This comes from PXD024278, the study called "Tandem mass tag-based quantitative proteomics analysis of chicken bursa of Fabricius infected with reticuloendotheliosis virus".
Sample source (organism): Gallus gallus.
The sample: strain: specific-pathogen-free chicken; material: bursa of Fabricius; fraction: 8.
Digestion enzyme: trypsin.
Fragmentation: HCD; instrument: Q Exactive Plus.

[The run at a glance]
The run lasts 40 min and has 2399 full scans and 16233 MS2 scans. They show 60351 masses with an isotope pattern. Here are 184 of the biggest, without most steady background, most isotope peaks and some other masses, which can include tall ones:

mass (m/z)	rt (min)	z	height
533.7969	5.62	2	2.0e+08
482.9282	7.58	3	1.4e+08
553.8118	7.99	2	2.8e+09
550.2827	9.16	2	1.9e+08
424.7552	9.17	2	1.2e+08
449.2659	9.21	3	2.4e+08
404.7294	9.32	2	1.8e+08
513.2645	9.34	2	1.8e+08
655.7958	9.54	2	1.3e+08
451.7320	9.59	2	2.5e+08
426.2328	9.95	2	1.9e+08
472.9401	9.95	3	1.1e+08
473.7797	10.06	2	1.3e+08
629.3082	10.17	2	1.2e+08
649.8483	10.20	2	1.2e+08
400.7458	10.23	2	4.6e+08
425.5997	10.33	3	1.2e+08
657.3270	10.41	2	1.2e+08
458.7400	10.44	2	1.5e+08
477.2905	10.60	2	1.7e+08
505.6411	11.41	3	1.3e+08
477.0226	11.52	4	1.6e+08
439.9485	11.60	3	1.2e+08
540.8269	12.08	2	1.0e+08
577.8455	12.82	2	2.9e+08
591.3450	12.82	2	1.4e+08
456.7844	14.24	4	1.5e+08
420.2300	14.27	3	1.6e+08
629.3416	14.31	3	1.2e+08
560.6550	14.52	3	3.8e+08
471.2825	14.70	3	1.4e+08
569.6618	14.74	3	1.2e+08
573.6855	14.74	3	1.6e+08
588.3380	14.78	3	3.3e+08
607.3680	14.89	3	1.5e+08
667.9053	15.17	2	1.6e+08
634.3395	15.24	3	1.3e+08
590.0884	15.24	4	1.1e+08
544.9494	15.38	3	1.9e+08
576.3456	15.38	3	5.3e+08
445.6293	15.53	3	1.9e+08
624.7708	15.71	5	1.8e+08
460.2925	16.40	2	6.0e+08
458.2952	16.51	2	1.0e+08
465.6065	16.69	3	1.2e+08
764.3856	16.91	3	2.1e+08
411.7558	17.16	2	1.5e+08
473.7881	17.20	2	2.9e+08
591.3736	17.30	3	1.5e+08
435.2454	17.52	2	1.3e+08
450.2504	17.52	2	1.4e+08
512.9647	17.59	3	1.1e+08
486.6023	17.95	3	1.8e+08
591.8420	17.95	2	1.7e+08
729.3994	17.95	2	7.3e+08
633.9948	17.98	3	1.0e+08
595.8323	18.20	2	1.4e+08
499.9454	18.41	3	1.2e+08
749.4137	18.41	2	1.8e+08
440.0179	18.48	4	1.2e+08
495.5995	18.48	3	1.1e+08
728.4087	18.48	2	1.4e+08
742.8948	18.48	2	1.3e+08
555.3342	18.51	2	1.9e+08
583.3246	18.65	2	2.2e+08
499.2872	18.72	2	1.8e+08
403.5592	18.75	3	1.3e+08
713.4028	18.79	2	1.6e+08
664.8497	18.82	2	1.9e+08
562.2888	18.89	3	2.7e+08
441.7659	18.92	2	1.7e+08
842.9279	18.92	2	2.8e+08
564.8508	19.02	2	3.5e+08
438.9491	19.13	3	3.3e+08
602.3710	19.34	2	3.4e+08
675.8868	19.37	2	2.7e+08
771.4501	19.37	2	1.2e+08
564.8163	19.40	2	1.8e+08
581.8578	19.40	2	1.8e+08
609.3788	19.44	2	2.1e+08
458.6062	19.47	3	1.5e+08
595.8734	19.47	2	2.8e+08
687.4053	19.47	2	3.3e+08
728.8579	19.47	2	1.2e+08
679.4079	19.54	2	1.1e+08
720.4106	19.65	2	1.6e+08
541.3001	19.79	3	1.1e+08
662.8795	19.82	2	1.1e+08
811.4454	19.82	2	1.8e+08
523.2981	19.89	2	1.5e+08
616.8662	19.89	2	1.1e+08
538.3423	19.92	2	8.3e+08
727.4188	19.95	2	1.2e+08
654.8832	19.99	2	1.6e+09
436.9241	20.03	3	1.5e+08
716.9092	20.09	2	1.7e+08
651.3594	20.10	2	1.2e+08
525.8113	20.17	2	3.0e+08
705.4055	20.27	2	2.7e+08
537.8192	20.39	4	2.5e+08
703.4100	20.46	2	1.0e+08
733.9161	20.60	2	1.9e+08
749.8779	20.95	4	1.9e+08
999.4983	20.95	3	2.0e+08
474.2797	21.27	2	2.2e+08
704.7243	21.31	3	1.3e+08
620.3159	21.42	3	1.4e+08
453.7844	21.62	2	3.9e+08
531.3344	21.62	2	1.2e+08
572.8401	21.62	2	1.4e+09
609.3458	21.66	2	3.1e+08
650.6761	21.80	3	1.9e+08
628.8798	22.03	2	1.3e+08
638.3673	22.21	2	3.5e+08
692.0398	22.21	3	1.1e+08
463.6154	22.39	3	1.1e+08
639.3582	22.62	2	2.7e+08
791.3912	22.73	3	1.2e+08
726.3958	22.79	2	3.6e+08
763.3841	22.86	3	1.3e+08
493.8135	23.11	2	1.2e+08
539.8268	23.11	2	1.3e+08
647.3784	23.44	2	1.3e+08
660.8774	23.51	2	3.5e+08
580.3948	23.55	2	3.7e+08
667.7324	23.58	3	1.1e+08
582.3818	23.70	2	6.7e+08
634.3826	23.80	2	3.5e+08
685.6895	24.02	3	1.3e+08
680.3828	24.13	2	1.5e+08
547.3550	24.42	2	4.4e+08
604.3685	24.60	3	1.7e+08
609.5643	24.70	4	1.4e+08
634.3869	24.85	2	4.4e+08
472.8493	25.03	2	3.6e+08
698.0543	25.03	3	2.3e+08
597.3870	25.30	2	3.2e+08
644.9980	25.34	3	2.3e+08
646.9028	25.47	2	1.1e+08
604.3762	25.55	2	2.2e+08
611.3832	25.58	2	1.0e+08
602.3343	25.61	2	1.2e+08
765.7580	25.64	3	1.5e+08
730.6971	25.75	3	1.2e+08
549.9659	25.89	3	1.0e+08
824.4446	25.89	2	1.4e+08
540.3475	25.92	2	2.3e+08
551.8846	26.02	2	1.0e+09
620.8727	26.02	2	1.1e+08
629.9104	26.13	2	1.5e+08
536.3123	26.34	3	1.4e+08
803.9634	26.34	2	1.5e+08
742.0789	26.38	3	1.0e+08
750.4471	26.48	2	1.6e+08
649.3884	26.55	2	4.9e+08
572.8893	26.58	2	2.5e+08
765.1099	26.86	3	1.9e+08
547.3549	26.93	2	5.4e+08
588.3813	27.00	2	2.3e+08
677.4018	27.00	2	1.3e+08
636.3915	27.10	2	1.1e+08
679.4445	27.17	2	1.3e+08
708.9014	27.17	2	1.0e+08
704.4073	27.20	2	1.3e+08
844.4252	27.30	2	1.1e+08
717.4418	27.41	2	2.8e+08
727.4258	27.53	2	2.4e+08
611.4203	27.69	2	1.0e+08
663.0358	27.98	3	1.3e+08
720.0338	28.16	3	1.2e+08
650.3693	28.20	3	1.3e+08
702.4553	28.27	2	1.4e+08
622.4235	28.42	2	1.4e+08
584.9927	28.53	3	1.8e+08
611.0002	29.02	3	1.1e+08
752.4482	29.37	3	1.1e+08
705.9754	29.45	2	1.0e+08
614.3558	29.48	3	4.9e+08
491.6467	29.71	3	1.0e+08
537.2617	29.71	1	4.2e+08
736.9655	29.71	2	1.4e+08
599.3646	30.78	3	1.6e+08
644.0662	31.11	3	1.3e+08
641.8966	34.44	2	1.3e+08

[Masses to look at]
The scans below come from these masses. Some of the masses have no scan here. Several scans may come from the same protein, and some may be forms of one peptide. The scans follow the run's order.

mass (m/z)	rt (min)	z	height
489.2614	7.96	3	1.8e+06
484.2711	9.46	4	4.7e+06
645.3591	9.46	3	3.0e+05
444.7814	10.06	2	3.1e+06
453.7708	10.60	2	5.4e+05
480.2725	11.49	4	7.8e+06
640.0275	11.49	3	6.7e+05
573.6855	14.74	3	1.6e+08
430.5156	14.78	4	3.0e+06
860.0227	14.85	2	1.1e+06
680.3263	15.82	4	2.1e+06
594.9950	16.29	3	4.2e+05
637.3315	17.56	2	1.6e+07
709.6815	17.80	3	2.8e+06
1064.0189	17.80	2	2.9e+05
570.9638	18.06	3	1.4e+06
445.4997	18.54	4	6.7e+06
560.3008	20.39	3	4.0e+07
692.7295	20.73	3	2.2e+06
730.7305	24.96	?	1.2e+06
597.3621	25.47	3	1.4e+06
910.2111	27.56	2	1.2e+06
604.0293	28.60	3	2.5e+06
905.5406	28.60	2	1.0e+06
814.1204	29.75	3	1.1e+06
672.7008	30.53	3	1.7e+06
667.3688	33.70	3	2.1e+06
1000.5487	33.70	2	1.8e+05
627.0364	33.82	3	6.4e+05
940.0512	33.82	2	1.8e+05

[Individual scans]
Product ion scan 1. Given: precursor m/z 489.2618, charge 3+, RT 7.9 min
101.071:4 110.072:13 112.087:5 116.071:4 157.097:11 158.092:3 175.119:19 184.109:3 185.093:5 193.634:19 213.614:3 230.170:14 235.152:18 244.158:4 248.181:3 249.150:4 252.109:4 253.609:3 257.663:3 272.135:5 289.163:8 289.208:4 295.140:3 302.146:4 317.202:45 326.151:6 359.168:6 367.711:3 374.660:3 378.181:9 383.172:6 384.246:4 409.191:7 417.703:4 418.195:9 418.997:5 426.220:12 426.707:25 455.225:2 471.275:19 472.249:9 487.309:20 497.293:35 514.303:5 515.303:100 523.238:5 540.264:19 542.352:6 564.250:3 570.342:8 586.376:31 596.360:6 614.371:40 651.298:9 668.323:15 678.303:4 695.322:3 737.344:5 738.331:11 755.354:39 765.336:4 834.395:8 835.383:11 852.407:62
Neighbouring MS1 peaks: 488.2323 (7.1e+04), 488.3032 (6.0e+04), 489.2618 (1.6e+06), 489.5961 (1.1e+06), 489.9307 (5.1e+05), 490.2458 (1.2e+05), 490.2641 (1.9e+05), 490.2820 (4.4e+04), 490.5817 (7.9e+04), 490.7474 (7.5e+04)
Candidate peptides:
#1 (tmt)-SPTVPSQNHNR (prob. 99%)
Ions assigned:
| m/z | ion |
|---|---|
| 515.30 | b3 |
| 852.41 | y7 |
| 317.20 | b1 |
| 614.37 | b4 |
| 755.35 | y6 |
| 497.29 | b3-H2O |
| 586.38 | a4 |
| 426.71 | y7++ |
| 487.31 | a3 |
| 540.26 | y4 |
| 175.12 | y1 |
| 668.32 | y5 |
| 230.17 | whole tag |
| 110.07 | Imm-H |
| 426.22 | y3 |
| 738.33 | y6-NH3 |
| 835.38 | y7-NH3 |
| 157.10 | internal PS-CO |
| 378.18 | y6++ |
| 418.20 | y7-NH3++ |
| 651.30 | y5-NH3 |
| 289.16 | y2 |
| 834.40 | y7-H2O |
| 409.19 | y3-NH3 |
| 326.15 | y5-NH3++ |
| 596.36 | b4-H2O |
| 185.09 | internal PS |
| 112.09 | Imm-R-NH3 |
| 737.34 | y6-H2O |
| 523.24 | y4-NH3 |
| 272.14 | y2-NH3 |
| 289.21 | a1 |
| 101.07 | Imm-Q |
| 417.70 | y7-H2O++ |
| 252.11 | internal NH |
| 158.09 | y1-NH3 |
| 213.61 | y3++ |
| 564.25 | internal PSQNH |

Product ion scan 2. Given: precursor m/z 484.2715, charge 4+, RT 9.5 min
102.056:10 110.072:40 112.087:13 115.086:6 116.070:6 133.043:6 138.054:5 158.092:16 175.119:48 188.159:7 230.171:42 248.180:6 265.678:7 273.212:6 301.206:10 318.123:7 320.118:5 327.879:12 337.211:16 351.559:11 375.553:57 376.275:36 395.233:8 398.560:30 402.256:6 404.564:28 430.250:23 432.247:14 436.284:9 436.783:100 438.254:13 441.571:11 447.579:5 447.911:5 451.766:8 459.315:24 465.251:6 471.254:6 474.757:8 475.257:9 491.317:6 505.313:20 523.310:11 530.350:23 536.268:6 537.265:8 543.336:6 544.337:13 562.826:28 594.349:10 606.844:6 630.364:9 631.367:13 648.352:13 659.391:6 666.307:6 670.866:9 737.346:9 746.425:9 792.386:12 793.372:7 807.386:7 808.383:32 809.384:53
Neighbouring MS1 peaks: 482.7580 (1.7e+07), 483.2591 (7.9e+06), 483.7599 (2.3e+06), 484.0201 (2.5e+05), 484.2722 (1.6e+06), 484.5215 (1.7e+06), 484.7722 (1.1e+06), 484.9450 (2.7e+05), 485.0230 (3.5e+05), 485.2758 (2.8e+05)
Candidate peptides:
#1 (tmt)-VK(tmt)ADHDSEAM(ox)K(tmt) (prob. 98%)
Ions assigned:
| m/z | ion |
|---|---|
| 436.78 | b4++ |
| 375.55 | b6+++ |
| 230.17 | whole tag |
| 110.07 | Imm-H |
| 376.28 | y1 |
| 562.83 | b6++ |
| 404.56 | b7+++ |
| 459.32 | y2-CH4SO |
| 530.35 | y3-CH4SO |
| 505.31 | b5++ |
| 337.21 | b5+++ |
| 523.31 | y2 |
| 594.35 | y3 |
| 102.06 | Imm-E |
| 670.87 | b8++ |
| 746.43 | y5-CH4SO |
| 659.39 | y4-CH4SO |
| 471.25 | b9+++ |
| 447.91 | b8+++ iso1 |
| 447.58 | b8+++ |

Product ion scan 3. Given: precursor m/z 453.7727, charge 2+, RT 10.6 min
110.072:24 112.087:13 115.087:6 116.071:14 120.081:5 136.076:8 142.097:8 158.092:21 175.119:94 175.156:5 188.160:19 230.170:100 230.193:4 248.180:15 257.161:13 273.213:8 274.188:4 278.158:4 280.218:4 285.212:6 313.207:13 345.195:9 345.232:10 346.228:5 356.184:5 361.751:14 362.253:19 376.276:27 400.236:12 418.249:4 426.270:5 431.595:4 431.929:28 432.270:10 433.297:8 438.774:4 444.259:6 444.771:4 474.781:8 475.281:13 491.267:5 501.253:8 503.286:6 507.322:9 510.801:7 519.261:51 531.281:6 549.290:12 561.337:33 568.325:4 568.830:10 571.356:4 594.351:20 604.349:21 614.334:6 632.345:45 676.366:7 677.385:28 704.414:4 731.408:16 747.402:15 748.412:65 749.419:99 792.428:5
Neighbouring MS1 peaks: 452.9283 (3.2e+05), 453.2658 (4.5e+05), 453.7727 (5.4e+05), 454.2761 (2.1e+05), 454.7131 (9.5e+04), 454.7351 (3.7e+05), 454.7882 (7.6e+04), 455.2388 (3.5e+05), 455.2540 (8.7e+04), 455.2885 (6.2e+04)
Candidate peptides: not identified

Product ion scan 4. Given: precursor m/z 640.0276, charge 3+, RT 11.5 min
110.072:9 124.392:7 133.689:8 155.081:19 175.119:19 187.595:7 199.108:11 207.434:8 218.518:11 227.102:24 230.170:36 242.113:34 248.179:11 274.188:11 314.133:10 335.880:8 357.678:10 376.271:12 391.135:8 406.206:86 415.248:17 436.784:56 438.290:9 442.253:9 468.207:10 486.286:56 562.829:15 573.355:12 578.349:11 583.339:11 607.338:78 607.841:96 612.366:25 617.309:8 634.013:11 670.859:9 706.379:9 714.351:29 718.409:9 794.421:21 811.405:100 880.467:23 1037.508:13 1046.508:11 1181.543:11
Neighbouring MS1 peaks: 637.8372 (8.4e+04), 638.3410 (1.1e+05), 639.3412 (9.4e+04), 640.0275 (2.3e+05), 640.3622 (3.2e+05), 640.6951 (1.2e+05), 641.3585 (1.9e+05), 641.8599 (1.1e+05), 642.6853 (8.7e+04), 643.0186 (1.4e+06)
Compared with scan 2, this peptide measures about 16.00 Da lighter. Shared peaks include scan 2's b4++, b6++, b8++ and y1. Shifted by that mass: scan 2's y3 to 578.35.
Candidate peptides:
#1 (tmt)-VK(tmt)ADHDSEAMK(tmt) (prob. 95%)
Ions assigned:
| m/z | ion |
|---|---|
| 436.78 | b4++ |
| 230.17 | whole tag |
| 794.42 | y5 |
| 562.83 | b6++ |
| 376.27 | y1 |
| 578.35 | y3 |
| 1046.51 | y7 |
| 634.01 | parent-H2O+++ |
| 110.07 | Imm-H |
| 670.86 | b8++ |
| 706.38 | b9++ |

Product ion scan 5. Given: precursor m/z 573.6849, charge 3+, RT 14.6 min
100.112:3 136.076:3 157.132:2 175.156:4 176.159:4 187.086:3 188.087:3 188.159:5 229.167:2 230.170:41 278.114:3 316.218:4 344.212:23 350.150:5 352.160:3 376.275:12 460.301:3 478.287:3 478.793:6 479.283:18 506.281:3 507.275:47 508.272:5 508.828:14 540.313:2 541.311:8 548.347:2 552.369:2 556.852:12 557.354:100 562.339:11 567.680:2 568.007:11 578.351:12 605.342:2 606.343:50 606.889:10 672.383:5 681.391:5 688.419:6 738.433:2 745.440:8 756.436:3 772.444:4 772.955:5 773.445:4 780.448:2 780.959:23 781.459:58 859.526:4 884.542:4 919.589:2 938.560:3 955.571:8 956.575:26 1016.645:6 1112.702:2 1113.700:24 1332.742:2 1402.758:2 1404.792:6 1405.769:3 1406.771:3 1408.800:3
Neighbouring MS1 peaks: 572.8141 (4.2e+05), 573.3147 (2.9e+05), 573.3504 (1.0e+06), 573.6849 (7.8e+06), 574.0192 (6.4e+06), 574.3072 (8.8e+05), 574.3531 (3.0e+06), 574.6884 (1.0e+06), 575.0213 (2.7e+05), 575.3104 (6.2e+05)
Candidate peptides:
#1 (tmt)-NYVPPK(tmt)GEK(tmt) (prob. 99%)
Ions assigned:
| m/z | ion |
|---|---|
| 557.35 | y6++ |
| 606.34 | b3 |
| 507.28 | b2 |
| 230.17 | whole tag |
| 1113.70 | y6 |
| 344.21 | b1 |
| 479.28 | a2 |
| 508.83 | y5++ |
| 376.28 | y1 |
| 578.35 | a3 |
| 568.01 | parent-NH3+++ |
| 562.34 | y3 |
| 606.89 | y7++ |
| 1016.65 | y5 |
| 688.42 | y8++ |
| 672.38 | b8++ |
| 316.22 | a1 |
| 460.30 | y4++ |
| 136.08 | Imm-Y |
| 919.59 | y4 |
| 552.37 | internal PPK(tmt) |
| 738.43 | internal PPK(tmt)GE |
| 548.35 | y6-H2O++ |
| 567.68 | parent-H2O+++ |

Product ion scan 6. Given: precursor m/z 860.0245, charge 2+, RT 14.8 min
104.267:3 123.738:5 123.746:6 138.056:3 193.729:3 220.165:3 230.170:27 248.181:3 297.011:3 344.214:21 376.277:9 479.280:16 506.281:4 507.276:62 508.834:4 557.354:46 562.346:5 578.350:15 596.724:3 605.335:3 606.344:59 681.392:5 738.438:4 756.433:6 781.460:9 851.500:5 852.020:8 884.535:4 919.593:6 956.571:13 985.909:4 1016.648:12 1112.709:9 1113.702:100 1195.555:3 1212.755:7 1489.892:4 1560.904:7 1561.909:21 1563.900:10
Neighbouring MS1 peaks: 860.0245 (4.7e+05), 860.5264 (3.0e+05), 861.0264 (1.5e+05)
Same neutral mass as scan 5, in a different charge state and at about the same time. The peaks in common include scan 5's b3, y1, y3, y4, y5, y5++, y6 and y6++.
Candidate peptides:
#1 (tmt)-NYVPPK(tmt)GEK(tmt) (prob. 99%)
Ions assigned:
| m/z | ion |
|---|---|
| 1113.70 | y6 |
| 507.28 | b2 |
| 606.34 | b3 |
| 557.35 | y6++ |
| 230.17 | whole tag |
| 344.21 | b1 |
| 479.28 | a2 |
| 578.35 | a3 |
| 1016.65 | y5 |
| 376.28 | y1 |
| 1212.76 | y7 |
| 919.59 | y4 |
| 851.50 | parent-NH3++ |
| 562.35 | y3 |
| 508.83 | y5++ |
| 738.44 | internal PPK(tmt)GE |

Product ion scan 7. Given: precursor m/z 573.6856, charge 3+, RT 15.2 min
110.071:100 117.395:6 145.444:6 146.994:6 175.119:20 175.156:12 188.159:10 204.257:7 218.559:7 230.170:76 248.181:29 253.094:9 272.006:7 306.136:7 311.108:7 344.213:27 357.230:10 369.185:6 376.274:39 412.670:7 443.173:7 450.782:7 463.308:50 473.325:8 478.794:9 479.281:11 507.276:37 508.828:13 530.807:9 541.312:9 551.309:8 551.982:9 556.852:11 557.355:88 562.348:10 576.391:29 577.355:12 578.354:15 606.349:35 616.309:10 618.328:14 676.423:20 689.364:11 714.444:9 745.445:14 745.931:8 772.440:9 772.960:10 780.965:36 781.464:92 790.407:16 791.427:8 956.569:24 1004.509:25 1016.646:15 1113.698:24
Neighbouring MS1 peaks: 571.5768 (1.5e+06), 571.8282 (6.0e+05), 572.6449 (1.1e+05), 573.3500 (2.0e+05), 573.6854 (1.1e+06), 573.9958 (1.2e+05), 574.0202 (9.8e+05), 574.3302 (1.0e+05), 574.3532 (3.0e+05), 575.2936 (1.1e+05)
Same neutral mass as scan 6, at another charge and at about the same time. Recurring here: that scan's b2, b3, y1, y3, y5, y5++, y6 and y6++.
Candidate peptides:
#1 (tmt)-NYVPPK(tmt)GEK(tmt) (prob. 99%)
Ions assigned:
| m/z | ion |
|---|---|
| 557.36 | y6++ |
| 230.17 | whole tag |
| 376.27 | y1 |
| 507.28 | b2 |
| 606.35 | b3 |
| 344.21 | b1 |
| 1113.70 | y6 |
| 1016.65 | y5 |
| 578.35 | a3 |
| 508.83 | y5++ |
| 479.28 | a2 |
| 562.35 | y3 |

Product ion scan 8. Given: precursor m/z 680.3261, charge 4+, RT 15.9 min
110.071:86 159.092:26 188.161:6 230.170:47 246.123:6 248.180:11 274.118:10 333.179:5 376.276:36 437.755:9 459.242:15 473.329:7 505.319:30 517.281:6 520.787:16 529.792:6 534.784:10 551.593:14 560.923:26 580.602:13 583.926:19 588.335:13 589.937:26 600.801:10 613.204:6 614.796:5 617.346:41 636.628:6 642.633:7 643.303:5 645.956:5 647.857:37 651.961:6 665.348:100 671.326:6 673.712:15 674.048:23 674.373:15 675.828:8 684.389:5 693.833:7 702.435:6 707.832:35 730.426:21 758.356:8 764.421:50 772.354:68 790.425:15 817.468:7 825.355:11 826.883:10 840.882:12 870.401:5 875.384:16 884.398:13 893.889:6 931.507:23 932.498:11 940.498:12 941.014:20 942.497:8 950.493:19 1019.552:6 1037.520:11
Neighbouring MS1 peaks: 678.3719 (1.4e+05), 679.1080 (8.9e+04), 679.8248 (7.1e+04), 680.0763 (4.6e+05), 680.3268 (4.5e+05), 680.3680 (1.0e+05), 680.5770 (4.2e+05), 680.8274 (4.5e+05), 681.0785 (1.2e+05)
Candidate peptides:
#1 (tmt)-VSGSGLSGGHC(cam)GEEHSWVC(cam)EK(tmt) with an M+1 precursor (prob. 99%)
Ions assigned:
| m/z | ion |
|---|---|
| 665.35 | y3 |
| 110.07 | Imm-H |
| 772.35 | b14++ |
| 764.42 | y4 |
| 230.17 | whole tag |
| 617.35 | b5 |
| 376.28 | y1 |
| 707.83 | b13++ |
| 505.32 | y2 |
| 589.94 | b16+++ |
| 159.09 | Imm-W |
| 560.92 | b15+++ |
| 931.51 | b9 |
| 730.43 | b6 |
| 950.49 | y5 |
| 875.38 | b16-H2O++ |
| 884.40 | b16++ |
| 840.88 | b15++ |
| 932.50 | y5-H2O |
| 825.36 | y11++ |
| 1037.52 | y6 |
| 534.78 | b10++ |
| 274.12 | internal SW |
| 675.83 | parent-NH3++++ |
| 817.47 | b7 |
| 246.12 | internal SW-CO |
| 702.44 | a6 |
| 651.96 | b17+++ |
| 893.89 | y12++ |
| 333.18 | y3++ |
| 643.30 | b12++ |
| 614.80 | b11++ |

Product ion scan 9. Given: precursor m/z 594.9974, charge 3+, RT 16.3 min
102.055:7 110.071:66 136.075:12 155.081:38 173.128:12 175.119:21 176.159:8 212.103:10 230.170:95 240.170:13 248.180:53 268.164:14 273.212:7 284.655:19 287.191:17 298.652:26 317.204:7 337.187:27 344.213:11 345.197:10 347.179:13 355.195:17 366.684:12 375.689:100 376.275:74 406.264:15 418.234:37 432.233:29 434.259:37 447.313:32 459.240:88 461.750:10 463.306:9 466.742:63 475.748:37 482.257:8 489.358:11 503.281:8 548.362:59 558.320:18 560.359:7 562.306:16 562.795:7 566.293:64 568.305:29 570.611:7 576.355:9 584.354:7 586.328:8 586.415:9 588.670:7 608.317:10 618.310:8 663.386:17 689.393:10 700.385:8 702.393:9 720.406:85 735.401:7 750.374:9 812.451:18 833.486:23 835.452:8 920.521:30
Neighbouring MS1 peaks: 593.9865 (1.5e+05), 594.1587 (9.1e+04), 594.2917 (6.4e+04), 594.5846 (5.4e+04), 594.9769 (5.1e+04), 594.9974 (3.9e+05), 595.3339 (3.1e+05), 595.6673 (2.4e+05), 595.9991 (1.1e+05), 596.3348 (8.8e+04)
Candidate peptides:
#1 (tmt)-NDHPGLSIGDTAK(tmt) (prob. 99%)
Ions assigned:
| m/z | ion |
|---|---|
| 375.69 | b5++ |
| 230.17 | whole tag |
| 459.24 | b2 |
| 720.41 | y5 |
| 376.28 | y1 |
| 110.07 | Imm-H |
| 466.74 | b7-H2O++ |
| 548.36 | y3 |
| 155.08 | internal PG |
| 475.75 | b7++ |
| 447.31 | y2 |
| 920.52 | y7 |
| 432.23 | b6++ |
| 568.31 | a3 |
| 298.65 | b3++ |
| 833.49 | y6 |
| 663.39 | y4 |
| 355.20 | internal PGLS |
| 268.16 | internal PGL |
| 347.18 | b4++ |
| 366.68 | b5-H2O++ |
| 344.21 | b1 |
| 750.37 | b5 |
| 702.39 | y5-H2O |
| 618.31 | b10++ |

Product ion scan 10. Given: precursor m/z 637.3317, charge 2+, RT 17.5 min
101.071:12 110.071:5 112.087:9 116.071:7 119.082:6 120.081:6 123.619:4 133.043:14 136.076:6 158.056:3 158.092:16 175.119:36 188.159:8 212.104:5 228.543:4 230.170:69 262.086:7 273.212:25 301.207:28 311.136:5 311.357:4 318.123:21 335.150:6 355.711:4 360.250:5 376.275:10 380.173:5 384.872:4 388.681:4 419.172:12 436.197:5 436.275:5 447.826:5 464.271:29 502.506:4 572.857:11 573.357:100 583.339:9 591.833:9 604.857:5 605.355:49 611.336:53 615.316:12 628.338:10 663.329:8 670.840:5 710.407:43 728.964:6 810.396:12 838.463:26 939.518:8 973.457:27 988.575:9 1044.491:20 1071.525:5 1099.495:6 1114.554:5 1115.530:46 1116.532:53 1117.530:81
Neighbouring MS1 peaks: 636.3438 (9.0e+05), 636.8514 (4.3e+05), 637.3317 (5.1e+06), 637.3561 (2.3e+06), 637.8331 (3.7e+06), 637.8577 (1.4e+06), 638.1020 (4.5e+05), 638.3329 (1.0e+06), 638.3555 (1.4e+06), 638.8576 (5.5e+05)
Candidate peptides:
#1 (tmt)-AYFVQTC(cam)R (prob. 99%)
Ions assigned:
| m/z | ion |
|---|---|
| 230.17 | whole tag |
| 611.34 | b3 |
| 710.41 | b4 |
| 175.12 | y1 |
| 464.27 | b2 |
| 301.21 | b1 |
| 973.46 | y7 |
| 838.46 | b5 |
| 273.21 | a1 |
| 318.12 | y2-NH3 |
| 158.09 | y1-NH3 |
| 133.04 | Imm-C(cam) |
| 810.40 | y6 |
| 419.17 | y3-NH3 |
| 101.07 | Imm-Q |
| 583.34 | a3 |
| 112.09 | Imm-R-NH3 |
| 939.52 | b6 |
| 663.33 | y5 |
| 136.08 | Imm-Y |
| 335.15 | y2 |
| 120.08 | Imm-F |
| 436.20 | y3 |
| 436.28 | a2 |

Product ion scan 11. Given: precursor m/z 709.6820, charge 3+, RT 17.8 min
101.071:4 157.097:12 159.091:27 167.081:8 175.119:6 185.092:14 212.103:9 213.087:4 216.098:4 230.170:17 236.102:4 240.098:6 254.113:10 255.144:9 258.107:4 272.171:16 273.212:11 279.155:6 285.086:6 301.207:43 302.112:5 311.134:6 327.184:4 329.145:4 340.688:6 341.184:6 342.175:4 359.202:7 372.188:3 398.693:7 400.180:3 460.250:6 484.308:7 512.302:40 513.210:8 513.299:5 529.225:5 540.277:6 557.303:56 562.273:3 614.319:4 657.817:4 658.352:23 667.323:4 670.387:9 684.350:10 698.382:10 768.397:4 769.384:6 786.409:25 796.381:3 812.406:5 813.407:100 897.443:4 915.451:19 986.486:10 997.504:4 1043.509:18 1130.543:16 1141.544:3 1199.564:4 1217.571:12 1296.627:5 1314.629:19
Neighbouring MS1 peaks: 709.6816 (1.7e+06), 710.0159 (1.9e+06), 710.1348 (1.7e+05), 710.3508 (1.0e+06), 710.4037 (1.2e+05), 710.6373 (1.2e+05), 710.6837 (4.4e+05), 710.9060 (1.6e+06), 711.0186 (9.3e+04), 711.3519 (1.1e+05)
Candidate peptides:
#1 (tmt)-APNWDPSSGAEQTPTSPR (prob. 99%)
Ions assigned:
| m/z | ion |
|---|---|
| 813.41 | b5 |
| 557.30 | y5 |
| 301.21 | b1 |
| 512.30 | b3 |
| 159.09 | Imm-W |
| 786.41 | y7 |
| 658.35 | y6 |
| 915.45 | y8 |
| 1314.63 | y13 |
| 1043.51 | y10 |
| 230.17 | whole tag |
| 1130.54 | y11 |
| 272.17 | y2 |
| 185.09 | internal PS |
| 1217.57 | y12 |
| 157.10 | internal PS-CO |
| 273.21 | a1 |
| 698.38 | b4 |
| 986.49 | y9 |
| 670.39 | a4 |
| 255.14 | y2-NH3 |
| 212.10 | internal PN |
| 167.08 | internal PS-H2O |
| 513.21 | internal PNWD |
| 484.31 | a3 |
| 359.20 | y3 |
| 460.25 | y4 |
| 279.16 | y5++ |
| 540.28 | y5-NH3 |
| 769.38 | y7-NH3 |
| 311.13 | internal AEQ-H2O |
| 175.12 | y1 |
| 240.10 | internal EQ-H2O |
| 529.23 | internal PSSGAE |
| 302.11 | internal WD |
| 897.44 | y8-H2O |
| 768.40 | y7-H2O |
| 258.11 | internal EQ |
| 657.82 | y13++ |
| 101.07 | Imm-Q |
| 342.18 | y3-NH3 |
| 329.15 | internal AEQ |
| 213.09 | internal DP |
| 1199.56 | y12-H2O |
| 216.10 | internal SGA |
| 400.18 | internal PSSGA |
| 1141.54 | b9 |
| 796.38 | b5-NH3 |

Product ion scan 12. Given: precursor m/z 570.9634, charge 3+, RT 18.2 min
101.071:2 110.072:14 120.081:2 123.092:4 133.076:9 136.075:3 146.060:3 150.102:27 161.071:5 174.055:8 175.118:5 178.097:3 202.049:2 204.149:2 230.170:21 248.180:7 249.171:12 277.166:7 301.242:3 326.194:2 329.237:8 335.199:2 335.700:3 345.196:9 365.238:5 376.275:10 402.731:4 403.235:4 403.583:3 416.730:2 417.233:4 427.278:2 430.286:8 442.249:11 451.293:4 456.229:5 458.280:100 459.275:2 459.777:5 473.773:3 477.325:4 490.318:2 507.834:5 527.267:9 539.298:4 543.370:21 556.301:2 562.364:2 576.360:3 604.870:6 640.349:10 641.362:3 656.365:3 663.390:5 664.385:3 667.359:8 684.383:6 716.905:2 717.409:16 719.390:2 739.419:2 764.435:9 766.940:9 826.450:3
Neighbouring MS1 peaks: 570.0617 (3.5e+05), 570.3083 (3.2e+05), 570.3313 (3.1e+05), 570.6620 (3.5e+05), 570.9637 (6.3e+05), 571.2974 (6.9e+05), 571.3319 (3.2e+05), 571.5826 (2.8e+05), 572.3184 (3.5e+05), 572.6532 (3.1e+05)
Candidate peptides:
#1 (tmt)-DPPQW(diox)SVLAGHSR (prob. 90%)
Ions assigned:
| m/z | ion |
|---|---|
| 230.17 | whole tag |
| 110.07 | Imm-H |
| 442.25 | b2 |
| 640.35 | y6 |
| 527.27 | y5 |
| 345.20 | b1 |
| 667.36 | b4 |
| 175.12 | y1 |
| 456.23 | y4 |
| 539.30 | b3 |
| 826.45 | y8 |
| 739.42 | y7 |
| 101.07 | Imm-Q |

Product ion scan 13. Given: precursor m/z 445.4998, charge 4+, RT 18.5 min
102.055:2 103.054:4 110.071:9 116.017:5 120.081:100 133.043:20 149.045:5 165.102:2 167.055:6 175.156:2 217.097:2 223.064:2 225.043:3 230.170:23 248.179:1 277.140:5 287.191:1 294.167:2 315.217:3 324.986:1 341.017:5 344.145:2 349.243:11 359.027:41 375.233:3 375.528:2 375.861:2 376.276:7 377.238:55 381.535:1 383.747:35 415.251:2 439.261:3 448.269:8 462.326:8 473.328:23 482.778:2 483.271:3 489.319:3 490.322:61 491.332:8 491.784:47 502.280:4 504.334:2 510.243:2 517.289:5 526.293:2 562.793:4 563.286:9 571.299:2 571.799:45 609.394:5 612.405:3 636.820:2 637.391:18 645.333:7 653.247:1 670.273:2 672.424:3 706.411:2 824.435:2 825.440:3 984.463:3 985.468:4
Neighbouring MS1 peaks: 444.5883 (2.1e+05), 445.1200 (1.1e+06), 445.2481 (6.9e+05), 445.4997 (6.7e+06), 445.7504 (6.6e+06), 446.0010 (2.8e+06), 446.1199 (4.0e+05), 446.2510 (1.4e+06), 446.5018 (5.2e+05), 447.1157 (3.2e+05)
Candidate peptides:
#1 (tmt)-FLFC(cam)SEHRPK(tmt) (prob. 99%)
Ions assigned:
| m/z | ion |
|---|---|
| 120.08 | Imm-F |
| 490.32 | b2 |
| 377.24 | b1 |
| 491.78 | y6++ |
| 571.80 | y7++ |
| 383.75 | y4++ |
| 230.17 | whole tag |
| 473.33 | y2 |
| 133.04 | Imm-C(cam) |
| 637.39 | b3 |
| 349.24 | a1 |
| 563.29 | y7-NH3++ |
| 110.07 | Imm-H |
| 462.33 | a2 |
| 448.27 | y5++ |
| 376.28 | y1 |
| 645.33 | y8++ |
| 609.39 | a3 |
| 562.79 | y7-H2O++ |
| 439.26 | y5-H2O++ |
| 483.27 | y6-NH3++ |
| 375.23 | y4-NH3++ |
| 612.41 | y3-NH3 |
| 315.22 | y3++ |
| 482.78 | y6-H2O++ |
| 294.17 | internal HR |
| 636.82 | y8-NH3++ |
| 510.24 | internal SEHR |
| 102.06 | Imm-E |
| 381.54 | y7+++ |

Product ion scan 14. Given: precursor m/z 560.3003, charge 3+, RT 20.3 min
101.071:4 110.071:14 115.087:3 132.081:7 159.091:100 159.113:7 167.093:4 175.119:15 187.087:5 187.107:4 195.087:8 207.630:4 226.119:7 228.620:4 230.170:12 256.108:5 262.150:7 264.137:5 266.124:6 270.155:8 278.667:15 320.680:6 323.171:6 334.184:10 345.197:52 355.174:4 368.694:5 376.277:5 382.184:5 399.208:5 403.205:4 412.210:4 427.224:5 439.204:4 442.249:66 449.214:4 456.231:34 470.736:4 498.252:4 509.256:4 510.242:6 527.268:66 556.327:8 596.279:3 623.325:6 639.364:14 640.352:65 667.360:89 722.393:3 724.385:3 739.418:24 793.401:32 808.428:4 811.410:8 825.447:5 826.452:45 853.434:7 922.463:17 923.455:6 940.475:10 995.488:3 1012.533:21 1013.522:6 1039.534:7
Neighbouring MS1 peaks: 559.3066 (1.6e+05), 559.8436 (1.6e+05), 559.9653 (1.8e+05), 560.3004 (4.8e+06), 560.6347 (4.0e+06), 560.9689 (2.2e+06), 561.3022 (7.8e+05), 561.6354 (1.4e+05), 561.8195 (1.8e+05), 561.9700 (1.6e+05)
Relative to scan 12, the neutral mass is about 31.99 Da lighter. The peaks in common include scan 12's b2, b4, y1, y4, y5, y6, y7 and y8.
Candidate peptides:
#1 (tmt)-DPPQWSVLAGHSR (prob. 99%)
Ions assigned:
| m/z | ion |
|---|---|
| 159.09 | Imm-W |
| 667.36 | b4 |
| 442.25 | b2 |
| 527.27 | y5 |
| 640.35 | y6 |
| 345.20 | b1 |
| 826.45 | y8 |
| 456.23 | y4 |
| 739.42 | y7 |
| 1012.53 | y9 |
| 922.46 | b6-H2O |
| 175.12 | y1 |
| 110.07 | Imm-H |
| 639.36 | a4 |
| 230.17 | whole tag |
| 940.48 | b6 |
| 195.09 | internal GH |
| 1039.53 | b7 |
| 853.43 | b5 |
| 262.15 | y2 |
| 159.11 | internal SV-CO |
| 226.12 | internal PQ |
| 323.17 | internal PPQ |
| 320.68 | y6++ |
| 510.24 | y5-NH3 |
| 623.33 | y6-NH3 |
| 923.46 | b6-NH3 |
| 266.12 | internal AGH |
| 264.14 | y5++ |
| 382.18 | y3-NH3 |
| 399.21 | y3 |
| 825.45 | a5 |
| 509.26 | y5-H2O |
| 439.20 | y4-NH3 |
| 101.07 | Imm-Q |
| 498.25 | y9-NH3++ |
| 187.11 | internal SV |
| 167.09 | internal GH-CO |
| 228.62 | y4++ |
| 596.28 | internal PPQWS |
| 722.39 | y7-NH3 |

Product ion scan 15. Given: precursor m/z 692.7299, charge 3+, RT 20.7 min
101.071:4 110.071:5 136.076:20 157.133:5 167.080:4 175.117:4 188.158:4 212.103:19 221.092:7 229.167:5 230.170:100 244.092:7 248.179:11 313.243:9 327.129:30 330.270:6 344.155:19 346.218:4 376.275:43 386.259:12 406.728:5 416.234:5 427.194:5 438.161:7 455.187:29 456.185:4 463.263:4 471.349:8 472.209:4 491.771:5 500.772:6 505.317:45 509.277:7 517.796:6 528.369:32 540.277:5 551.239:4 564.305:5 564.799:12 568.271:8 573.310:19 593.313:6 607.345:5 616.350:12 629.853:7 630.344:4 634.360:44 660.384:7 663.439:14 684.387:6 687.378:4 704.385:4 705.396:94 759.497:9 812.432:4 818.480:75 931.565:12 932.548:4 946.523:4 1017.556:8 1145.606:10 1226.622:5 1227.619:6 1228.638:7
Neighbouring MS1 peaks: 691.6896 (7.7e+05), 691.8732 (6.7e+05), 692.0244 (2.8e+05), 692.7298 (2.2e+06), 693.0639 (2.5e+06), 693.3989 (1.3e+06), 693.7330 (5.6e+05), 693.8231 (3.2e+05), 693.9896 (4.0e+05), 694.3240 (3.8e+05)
Candidate peptides:
#1 YGLK(tmt)PNDQILAEEK(tmt) (prob. 99%)
Ions assigned:
| m/z | ion |
|---|---|
| 230.17 | whole tag |
| 705.40 | y4 |
| 818.48 | y5 |
| 505.32 | y2 |
| 634.36 | y3 |
| 376.28 | y1 |
| 528.37 | internal GLK(tmt) |
| 327.13 | internal PND |
| 455.19 | internal PNDQ |
| 136.08 | Imm-Y |
| 573.31 | b8++ |
| 212.10 | internal PN |
| 564.80 | b8-NH3++ |
| 931.57 | y6 |
| 616.35 | y3-H2O |
| 1145.61 | b8 |
| 1017.56 | b7 |
| 568.27 | internal PNDQI |
| 471.35 | internal LK(tmt) |
| 221.09 | b2 |
| 244.09 | internal DQ |
| 629.85 | b9++ |
| 509.28 | b7++ |
| 684.39 | internal K(tmt)PND |
| 500.77 | b7-NH3++ |
| 564.31 | b8-H2O++ |
| 346.22 | b4++ |
| 101.07 | Imm-Q |

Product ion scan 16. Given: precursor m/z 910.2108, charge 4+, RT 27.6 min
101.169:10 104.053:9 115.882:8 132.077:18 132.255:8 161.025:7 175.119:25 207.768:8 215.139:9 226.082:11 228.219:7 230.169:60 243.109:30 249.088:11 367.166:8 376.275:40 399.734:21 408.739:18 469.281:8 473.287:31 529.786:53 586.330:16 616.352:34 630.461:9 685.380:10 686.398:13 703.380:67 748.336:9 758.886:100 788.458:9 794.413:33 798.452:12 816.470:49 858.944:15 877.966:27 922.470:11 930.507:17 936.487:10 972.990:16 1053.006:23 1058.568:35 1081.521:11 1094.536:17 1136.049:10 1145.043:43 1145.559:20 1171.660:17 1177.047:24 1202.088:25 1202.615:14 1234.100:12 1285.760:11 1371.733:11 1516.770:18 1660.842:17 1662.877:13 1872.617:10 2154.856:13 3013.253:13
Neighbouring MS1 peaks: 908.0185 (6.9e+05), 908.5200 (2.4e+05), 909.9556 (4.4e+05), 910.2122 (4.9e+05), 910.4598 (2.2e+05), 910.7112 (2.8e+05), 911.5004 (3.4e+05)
Candidate peptides:
#1 (tmt)-AVTDSINQLITM(ox)C(cam)TQQAPGQK(tmt)EC(cam)DNALR with an M+1 precursor (prob. 99%)
Ions assigned:
| m/z | ion |
|---|---|
| 758.89 | y11++ |
| 703.38 | b5 |
| 230.17 | whole tag |
| 816.47 | b6 |
| 1145.04 | y18-CH4SO++ |
| 1058.57 | b8 |
| 616.35 | b4 |
| 794.41 | y12++ |
| 473.29 | y4 |
| 243.11 | internal NQ |
| 175.12 | y1 |
| 1177.05 | y18++ |
| 1053.01 | y16++ |
| 1516.77 | y11 |
| 1171.66 | b9 |
| 930.51 | b7 |
| 972.99 | y15++ |
| 798.45 | b6-H2O |
| 249.09 | internal TM(ox) |
| 1371.73 | b21-H2O++ |
| 922.47 | y14++ |
| 685.38 | b5-H2O |
| 215.14 | internal IT |
| 104.05 | Imm-M |
| 748.34 | y6 |

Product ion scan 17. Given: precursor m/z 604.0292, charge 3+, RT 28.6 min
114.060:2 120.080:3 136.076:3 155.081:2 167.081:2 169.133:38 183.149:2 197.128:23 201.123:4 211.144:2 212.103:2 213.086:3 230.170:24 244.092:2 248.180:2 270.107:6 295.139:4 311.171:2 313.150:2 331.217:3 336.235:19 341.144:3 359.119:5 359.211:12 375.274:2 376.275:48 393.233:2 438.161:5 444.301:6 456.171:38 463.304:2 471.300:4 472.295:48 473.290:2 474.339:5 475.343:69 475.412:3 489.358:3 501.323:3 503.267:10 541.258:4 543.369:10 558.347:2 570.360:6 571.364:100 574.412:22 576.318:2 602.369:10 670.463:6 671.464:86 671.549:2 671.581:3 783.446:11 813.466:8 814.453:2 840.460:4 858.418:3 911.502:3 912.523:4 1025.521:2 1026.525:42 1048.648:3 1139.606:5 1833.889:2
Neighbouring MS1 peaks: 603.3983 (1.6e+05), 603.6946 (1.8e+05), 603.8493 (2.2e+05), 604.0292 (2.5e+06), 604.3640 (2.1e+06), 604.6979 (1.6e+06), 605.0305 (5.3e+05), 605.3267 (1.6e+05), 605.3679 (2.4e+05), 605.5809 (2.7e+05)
Candidate peptides:
#1 (tmt)-ELVPN(deam)GADIPVVK(tmt) (prob. 98%)
Ions assigned:
| m/z | ion |
|---|---|
| 571.36 | b3 |
| 671.46 | y4 |
| 475.34 | y2 |
| 376.28 | y1 |
| 472.30 | b2 |
| 1026.53 | b8 |
| 456.17 | internal PN(deam)GAD |
| 169.13 | internal VP-CO |
| 230.17 | whole tag |
| 197.13 | internal VP |
| 574.41 | y3 |
| 336.24 | y4++ |
| 359.21 | b1 |
| 783.45 | b5 |
| 543.37 | a3 |
| 444.30 | a2 |
| 270.11 | internal PN(deam)G |
| 359.12 | internal N(deam)GAD |
| 1139.61 | b9 |
| 840.46 | b6 |
| 213.09 | internal PN(deam) |
| 331.22 | a1 |
| 341.14 | internal PN(deam)GA |
| 911.50 | b7 |
| 211.14 | internal IP |
| 183.15 | internal IP-CO |
| 244.09 | internal N(deam)GA |

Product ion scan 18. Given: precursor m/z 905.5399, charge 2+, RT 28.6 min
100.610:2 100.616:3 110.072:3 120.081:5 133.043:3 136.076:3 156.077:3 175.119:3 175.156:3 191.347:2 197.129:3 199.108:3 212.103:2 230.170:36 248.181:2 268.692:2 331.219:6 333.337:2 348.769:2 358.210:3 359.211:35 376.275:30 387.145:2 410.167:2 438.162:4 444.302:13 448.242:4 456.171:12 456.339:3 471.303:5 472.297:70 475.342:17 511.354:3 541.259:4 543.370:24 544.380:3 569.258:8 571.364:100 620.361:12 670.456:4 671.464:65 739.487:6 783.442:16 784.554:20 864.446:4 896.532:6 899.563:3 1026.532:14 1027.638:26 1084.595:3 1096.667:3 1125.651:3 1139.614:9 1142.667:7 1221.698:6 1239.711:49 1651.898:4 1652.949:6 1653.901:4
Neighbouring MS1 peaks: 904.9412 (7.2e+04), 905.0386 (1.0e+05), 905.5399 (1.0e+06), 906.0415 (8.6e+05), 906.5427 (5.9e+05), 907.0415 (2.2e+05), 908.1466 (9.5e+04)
The same neutral mass as scan 17, in a different charge state and at about the same time. Recurring here: that scan's b2, b3, b5, b8, b9, y1, y2 and y4.
Candidate peptides:
#1 (tmt)-ELVPN(deam)GADIPVVK(tmt) (prob. 99%)
Ions assigned:
| m/z | ion |
|---|---|
| 571.36 | b3 |
| 472.30 | b2 |
| 671.46 | y4 |
| 1239.71 | y10 |
| 230.17 | whole tag |
| 359.21 | b1 |
| 376.28 | y1 |
| 1027.64 | y8 |
| 543.37 | a3 |
| 784.55 | y5 |
| 475.34 | y2 |
| 783.44 | b5 |
| 1026.53 | b8 |
| 444.30 | a2 |
| 620.36 | y10++ |
| 456.17 | internal PN(deam)GAD |
| 1139.61 | b9 |
| 569.26 | internal PN(deam)GADI |
| 1142.67 | y9 |
| 1221.70 | y10-H2O |
| 896.53 | parent-H2O++ |
| 331.22 | a1 |
| 899.56 | y6 |
| 197.13 | internal VP |

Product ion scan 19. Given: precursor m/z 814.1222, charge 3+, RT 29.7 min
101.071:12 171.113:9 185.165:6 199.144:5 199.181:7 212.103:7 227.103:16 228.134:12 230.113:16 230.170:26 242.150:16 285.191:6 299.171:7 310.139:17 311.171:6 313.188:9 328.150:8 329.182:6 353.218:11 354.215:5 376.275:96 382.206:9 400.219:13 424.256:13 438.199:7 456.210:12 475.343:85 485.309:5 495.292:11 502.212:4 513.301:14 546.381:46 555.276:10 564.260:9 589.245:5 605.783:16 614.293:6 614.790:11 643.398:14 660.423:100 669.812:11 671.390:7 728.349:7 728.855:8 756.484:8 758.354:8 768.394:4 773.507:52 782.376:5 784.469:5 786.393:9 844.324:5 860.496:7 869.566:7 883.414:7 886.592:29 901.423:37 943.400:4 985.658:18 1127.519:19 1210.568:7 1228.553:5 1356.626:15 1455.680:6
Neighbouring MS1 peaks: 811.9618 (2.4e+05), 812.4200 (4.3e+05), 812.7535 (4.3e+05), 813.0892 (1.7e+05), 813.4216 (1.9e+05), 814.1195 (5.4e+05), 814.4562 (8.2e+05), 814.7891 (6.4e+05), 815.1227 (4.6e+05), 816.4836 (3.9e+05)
Candidate peptides:
#1 LGAASLGSEDPETQVVLINAVK(tmt) (prob. 99%)
Ions assigned:
| m/z | ion |
|---|---|
| 660.42 | y4 |
| 376.28 | y1 |
| 475.34 | y2 |
| 773.51 | y5 |
| 546.38 | y3 |
| 901.42 | b10 |
| 886.59 | y6 |
| 230.17 | whole tag |
| 1127.52 | b12 |
| 985.66 | y7 |
| 310.14 | internal PET-H2O |
| 242.15 | b3 |
| 227.10 | internal PE |
| 230.11 | internal TQ |
| 1356.63 | b14 |
| 643.40 | y4-NH3 |
| 513.30 | b6 |
| 400.22 | b5 |
| 228.13 | internal QV |
| 101.07 | Imm-Q |
| 456.21 | internal PETQ |
| 495.29 | b6-H2O |
| 555.28 | internal PETQV |
| 786.39 | b9 |
| 382.21 | b5-H2O |
| 171.11 | b2 |
| 313.19 | b4 |
| 328.15 | internal PET |
| 756.48 | y5-NH3 |
| 1210.57 | b13-H2O |
| 883.41 | b10-H2O |
| 299.17 | internal INA |
| 212.10 | internal TQ-H2O |
| 869.57 | y6-NH3 |
| 329.18 | internal TQV |
| 285.19 | a4 |
| 311.17 | internal TQV-H2O |
| 485.31 | a6 |
| 199.14 | internal VV |
| 768.39 | b9-H2O |

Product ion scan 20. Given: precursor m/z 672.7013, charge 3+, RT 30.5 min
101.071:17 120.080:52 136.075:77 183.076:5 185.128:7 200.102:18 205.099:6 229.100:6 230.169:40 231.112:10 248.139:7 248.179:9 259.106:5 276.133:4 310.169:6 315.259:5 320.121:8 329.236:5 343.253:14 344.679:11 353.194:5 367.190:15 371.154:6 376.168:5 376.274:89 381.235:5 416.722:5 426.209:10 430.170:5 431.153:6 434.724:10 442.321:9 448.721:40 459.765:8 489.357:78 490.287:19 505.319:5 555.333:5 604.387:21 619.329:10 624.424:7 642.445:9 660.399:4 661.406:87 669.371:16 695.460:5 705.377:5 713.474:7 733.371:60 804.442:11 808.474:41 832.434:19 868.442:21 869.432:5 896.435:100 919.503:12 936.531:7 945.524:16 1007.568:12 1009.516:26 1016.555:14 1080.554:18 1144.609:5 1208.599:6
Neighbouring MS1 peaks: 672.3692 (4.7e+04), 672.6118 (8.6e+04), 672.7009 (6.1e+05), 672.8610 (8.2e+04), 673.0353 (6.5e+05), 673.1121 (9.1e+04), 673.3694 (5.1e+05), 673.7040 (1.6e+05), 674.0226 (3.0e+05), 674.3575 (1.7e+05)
Candidate peptides:
#1 (tmt)-LM(ox)ENYLAQFGDIK(tmt) (prob. 99%)
Ions assigned:
| m/z | ion |
|---|---|
| 896.44 | b5 |
| 376.27 | y1 |
| 661.41 | y4 |
| 489.36 | y2 |
| 136.08 | Imm-Y |
| 733.37 | b4 |
| 120.08 | Imm-F |
| 808.47 | y5 |
| 230.17 | whole tag |
| 1009.52 | b6 |
| 604.39 | y3 |
| 868.44 | a5 |
| 832.43 | b5-CH4SO |
| 490.29 | b2 |
| 1080.55 | b7 |
| 200.10 | internal AQ |
| 101.07 | Imm-Q |
| 669.37 | b4-CH4SO |
| 945.52 | b6-CH4SO |
| 1016.56 | b7-CH4SO |
| 343.25 | b1 |
| 919.50 | y6-NH3 |
| 1007.57 | y7 |
| 619.33 | b3 |
| 459.77 | y6-H2O++ |
| 320.12 | internal FGD |
| 936.53 | y6 |
| 248.14 | internal QF-CO |
| 185.13 | internal LA |
| 555.33 | b3-CH4SO |
| 705.38 | a4 |
| 315.26 | a1 |
| 1144.61 | b8-CH4SO |
| 276.13 | internal QF |

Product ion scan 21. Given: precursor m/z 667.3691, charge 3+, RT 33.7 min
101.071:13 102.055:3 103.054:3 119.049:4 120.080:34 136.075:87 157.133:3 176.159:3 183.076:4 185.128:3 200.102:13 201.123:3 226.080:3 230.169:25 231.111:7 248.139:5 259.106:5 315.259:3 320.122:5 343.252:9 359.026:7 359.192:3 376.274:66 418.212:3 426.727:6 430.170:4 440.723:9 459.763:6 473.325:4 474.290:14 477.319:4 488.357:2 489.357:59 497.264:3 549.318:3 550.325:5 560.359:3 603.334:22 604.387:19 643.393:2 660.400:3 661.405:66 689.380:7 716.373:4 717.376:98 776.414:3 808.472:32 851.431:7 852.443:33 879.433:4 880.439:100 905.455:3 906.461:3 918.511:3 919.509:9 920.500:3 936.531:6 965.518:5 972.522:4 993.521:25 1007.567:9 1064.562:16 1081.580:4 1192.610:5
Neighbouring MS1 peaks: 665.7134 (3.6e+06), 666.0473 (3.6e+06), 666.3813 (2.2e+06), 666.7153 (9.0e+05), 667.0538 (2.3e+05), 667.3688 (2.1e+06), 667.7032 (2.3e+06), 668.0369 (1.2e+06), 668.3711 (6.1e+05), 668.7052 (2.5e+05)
Against scan 20, the neutral mass is about 16.00 Da lighter. Shared peaks include scan 20's b1, y1, y2, y3, y4, y5, y6 and y7. Shifted by that mass: that scan's b2 to 474.29, b3 to 603.33, b4 to 717.38, b5 to 880.44, b6 to 993.52.
Candidate peptides:
#1 (tmt)-LMENYLAQFGDIK(tmt) (prob. 99%)
Ions assigned:
| m/z | ion |
|---|---|
| 880.44 | b5 |
| 717.38 | b4 |
| 136.08 | Imm-Y |
| 376.27 | y1 |
| 661.41 | y4 |
| 489.36 | y2 |
| 120.08 | Imm-F |
| 852.44 | a5 |
| 808.47 | y5 |
| 230.17 | whole tag |
| 993.52 | b6 |
| 603.33 | b3 |
| 604.39 | y3 |
| 1064.56 | b7 |
| 474.29 | b2 |
| 200.10 | internal AQ |
| 101.07 | Imm-Q |
| 343.25 | b1 |
| 919.51 | y6-NH3 |
| 1007.57 | y7 |
| 689.38 | a4 |
| 936.53 | y6 |
| 459.76 | y6-H2O++ |
| 320.12 | internal FGD |
| 1192.61 | b8 |
| 315.26 | a1 |
| 102.06 | Imm-E |
| 157.13 | internal LA-CO |
| 185.13 | internal LA |
| 918.51 | y6-H2O |
| 643.39 | y4-H2O |

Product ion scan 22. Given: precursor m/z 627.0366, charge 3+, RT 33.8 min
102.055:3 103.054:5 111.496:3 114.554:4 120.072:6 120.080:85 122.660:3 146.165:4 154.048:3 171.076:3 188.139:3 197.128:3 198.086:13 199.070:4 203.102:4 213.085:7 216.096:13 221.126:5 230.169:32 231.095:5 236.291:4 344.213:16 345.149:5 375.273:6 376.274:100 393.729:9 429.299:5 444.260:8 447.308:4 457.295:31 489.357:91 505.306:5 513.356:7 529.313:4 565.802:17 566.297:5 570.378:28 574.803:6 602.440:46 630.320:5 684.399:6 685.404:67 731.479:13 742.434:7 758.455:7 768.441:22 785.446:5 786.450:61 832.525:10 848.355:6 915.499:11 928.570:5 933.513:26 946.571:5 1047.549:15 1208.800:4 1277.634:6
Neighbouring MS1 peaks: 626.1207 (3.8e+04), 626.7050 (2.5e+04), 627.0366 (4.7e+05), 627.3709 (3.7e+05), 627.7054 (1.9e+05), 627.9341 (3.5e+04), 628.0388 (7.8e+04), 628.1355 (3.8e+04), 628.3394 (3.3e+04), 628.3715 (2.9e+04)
Candidate peptides:
#1 (tmt)-NLLDTFNTELLK(tmt) (prob. 99%)
Ions assigned:
| m/z | ion |
|---|---|
| 376.27 | y1 |
| 489.36 | y2 |
| 120.08 | Imm-F |
| 685.40 | b4 |
| 786.45 | b5 |
| 602.44 | y3 |
| 230.17 | whole tag |
| 457.30 | b2 |
| 570.38 | b3 |
| 933.51 | b6 |
| 768.44 | y11++ |
| 344.21 | b1 |
| 1047.55 | b7 |
| 731.48 | y4 |
| 198.09 | internal NT-H2O |
| 216.10 | internal NT |
| 915.50 | b6-H2O |
| 832.53 | y5 |
| 758.46 | a5 |
| 213.09 | internal TE-H2O |
| 1277.63 | b9 |
| 429.30 | a2 |
| 231.10 | internal TE |
| 946.57 | y6 |
| 928.57 | y6-H2O |
| 203.10 | internal TE-CO |
| 102.06 | Imm-E |

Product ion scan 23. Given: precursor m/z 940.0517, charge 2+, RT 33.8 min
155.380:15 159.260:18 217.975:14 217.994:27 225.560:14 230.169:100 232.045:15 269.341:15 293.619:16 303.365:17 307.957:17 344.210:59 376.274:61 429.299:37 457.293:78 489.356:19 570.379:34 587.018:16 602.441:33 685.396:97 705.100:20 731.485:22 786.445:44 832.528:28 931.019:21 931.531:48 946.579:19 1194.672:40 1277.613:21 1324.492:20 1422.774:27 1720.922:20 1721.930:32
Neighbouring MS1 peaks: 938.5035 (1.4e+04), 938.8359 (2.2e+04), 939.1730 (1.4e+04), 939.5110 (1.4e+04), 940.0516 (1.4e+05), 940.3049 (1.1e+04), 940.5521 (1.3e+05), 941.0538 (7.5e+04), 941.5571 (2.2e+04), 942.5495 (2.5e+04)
The same neutral mass as scan 22, in a different charge state and at about the same time. The peaks in common include that scan's b4, b5, y1, y2, y3, y4, y5 and y6.
Candidate peptides:
#1 (tmt)-NLLDTFNTELLK(tmt) (prob. 99%)
Ions assigned:
| m/z | ion |
|---|---|
| 230.17 | whole tag |
| 685.40 | b4 |
| 457.29 | b2 |
| 376.27 | y1 |
| 344.21 | b1 |
| 931.53 | parent-NH3++ |
| 786.45 | b5 |
| 1194.67 | y8 |
| 429.30 | a2 |
| 570.38 | b3 |
| 602.44 | y3 |
| 832.53 | y5 |
| 1422.77 | y10 |
| 731.49 | y4 |
| 489.36 | y2 |
| 946.58 | y6 |

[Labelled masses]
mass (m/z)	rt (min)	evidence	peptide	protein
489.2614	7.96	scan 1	(tmt)-SPTVPSQNHNR	KMT2A
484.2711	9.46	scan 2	(tmt)-VK(tmt)ADHDSEAM(ox)K(tmt)	TLN1
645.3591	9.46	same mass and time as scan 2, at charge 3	(tmt)-VK(tmt)ADHDSEAM(ox)K(tmt)	TLN1
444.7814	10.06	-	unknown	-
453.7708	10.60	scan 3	unknown	-
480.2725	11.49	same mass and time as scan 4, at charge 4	(tmt)-VK(tmt)ADHDSEAMK(tmt)	TLN1
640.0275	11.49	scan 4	(tmt)-VK(tmt)ADHDSEAMK(tmt)	TLN1
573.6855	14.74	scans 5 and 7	(tmt)-NYVPPK(tmt)GEK(tmt)	HMGB2
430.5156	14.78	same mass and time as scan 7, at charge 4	(tmt)-NYVPPK(tmt)GEK(tmt)	HMGB2
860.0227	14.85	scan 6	(tmt)-NYVPPK(tmt)GEK(tmt)	HMGB2
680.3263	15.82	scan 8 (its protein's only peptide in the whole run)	(tmt)-VSGSGLSGGHC(cam)GEEHSWVC(cam)EK(tmt) with an M+1 precursor	CLEC5A (rests on one peptide)
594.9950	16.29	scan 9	(tmt)-NDHPGLSIGDTAK(tmt)	HMGB2
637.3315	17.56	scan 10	(tmt)-AYFVQTC(cam)R	HMGB2
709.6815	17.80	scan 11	(tmt)-APNWDPSSGAEQTPTSPR	BIN2
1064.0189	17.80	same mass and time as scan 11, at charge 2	(tmt)-APNWDPSSGAEQTPTSPR	BIN2
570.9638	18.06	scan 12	(tmt)-DPPQW(diox)SVLAGHSR	TLN1
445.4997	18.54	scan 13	(tmt)-FLFC(cam)SEHRPK(tmt)	HMGB2
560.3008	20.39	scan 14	(tmt)-DPPQWSVLAGHSR	TLN1
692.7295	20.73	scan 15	YGLK(tmt)PNDQILAEEK(tmt)	ADK
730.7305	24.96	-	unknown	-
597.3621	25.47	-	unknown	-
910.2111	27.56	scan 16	(tmt)-AVTDSINQLITM(ox)C(cam)TQQAPGQK(tmt)EC(cam)DNALR with an M+1 precursor	TLN1
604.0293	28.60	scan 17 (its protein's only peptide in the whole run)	(tmt)-ELVPN(deam)GADIPVVK(tmt)	HERC4 (rests on one peptide)
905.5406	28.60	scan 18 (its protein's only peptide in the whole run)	(tmt)-ELVPN(deam)GADIPVVK(tmt)	HERC4 (rests on one peptide)
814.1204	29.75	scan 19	LGAASLGSEDPETQVVLINAVK(tmt)	TLN1
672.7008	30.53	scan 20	(tmt)-LM(ox)ENYLAQFGDIK(tmt)	BIN2
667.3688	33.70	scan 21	(tmt)-LMENYLAQFGDIK(tmt)	BIN2
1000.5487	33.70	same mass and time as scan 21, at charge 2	(tmt)-LMENYLAQFGDIK(tmt)	BIN2
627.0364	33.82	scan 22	(tmt)-NLLDTFNTELLK(tmt)	KMT2A
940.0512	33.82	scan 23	(tmt)-NLLDTFNTELLK(tmt)	KMT2A

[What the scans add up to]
- Scans 1, 22 and 23: 2 peptides of Histone-lysine N-methyltransferase (KMT2A, A0A8V0ZWT3). These scans cover residues 2615-2626 and 2734-2744 of its 3785 residues.
- Scans 2, 4, 12, 14, 16 and 19: 4 peptides of Talin-1 (TLN1, P54939). These scans cover residues 1340-1367, 1625-1637, 2063-2084 and 2443-2453 of its 2541 residues.
- Scans 5, 6, 7, 9, 10 and 13: 4 peptides of High mobility group protein B2 (HMGB2, P26584). These scans cover residues 17-24, 77-85, 103-112 and 115-127 of its 207 residues.
- Scans 11, 20 and 21: 2 peptides of Bridging integrator 2 (BIN2, A0A8V1A1Z3). These scans cover residues 328-340 and 481-498 of its 682 residues.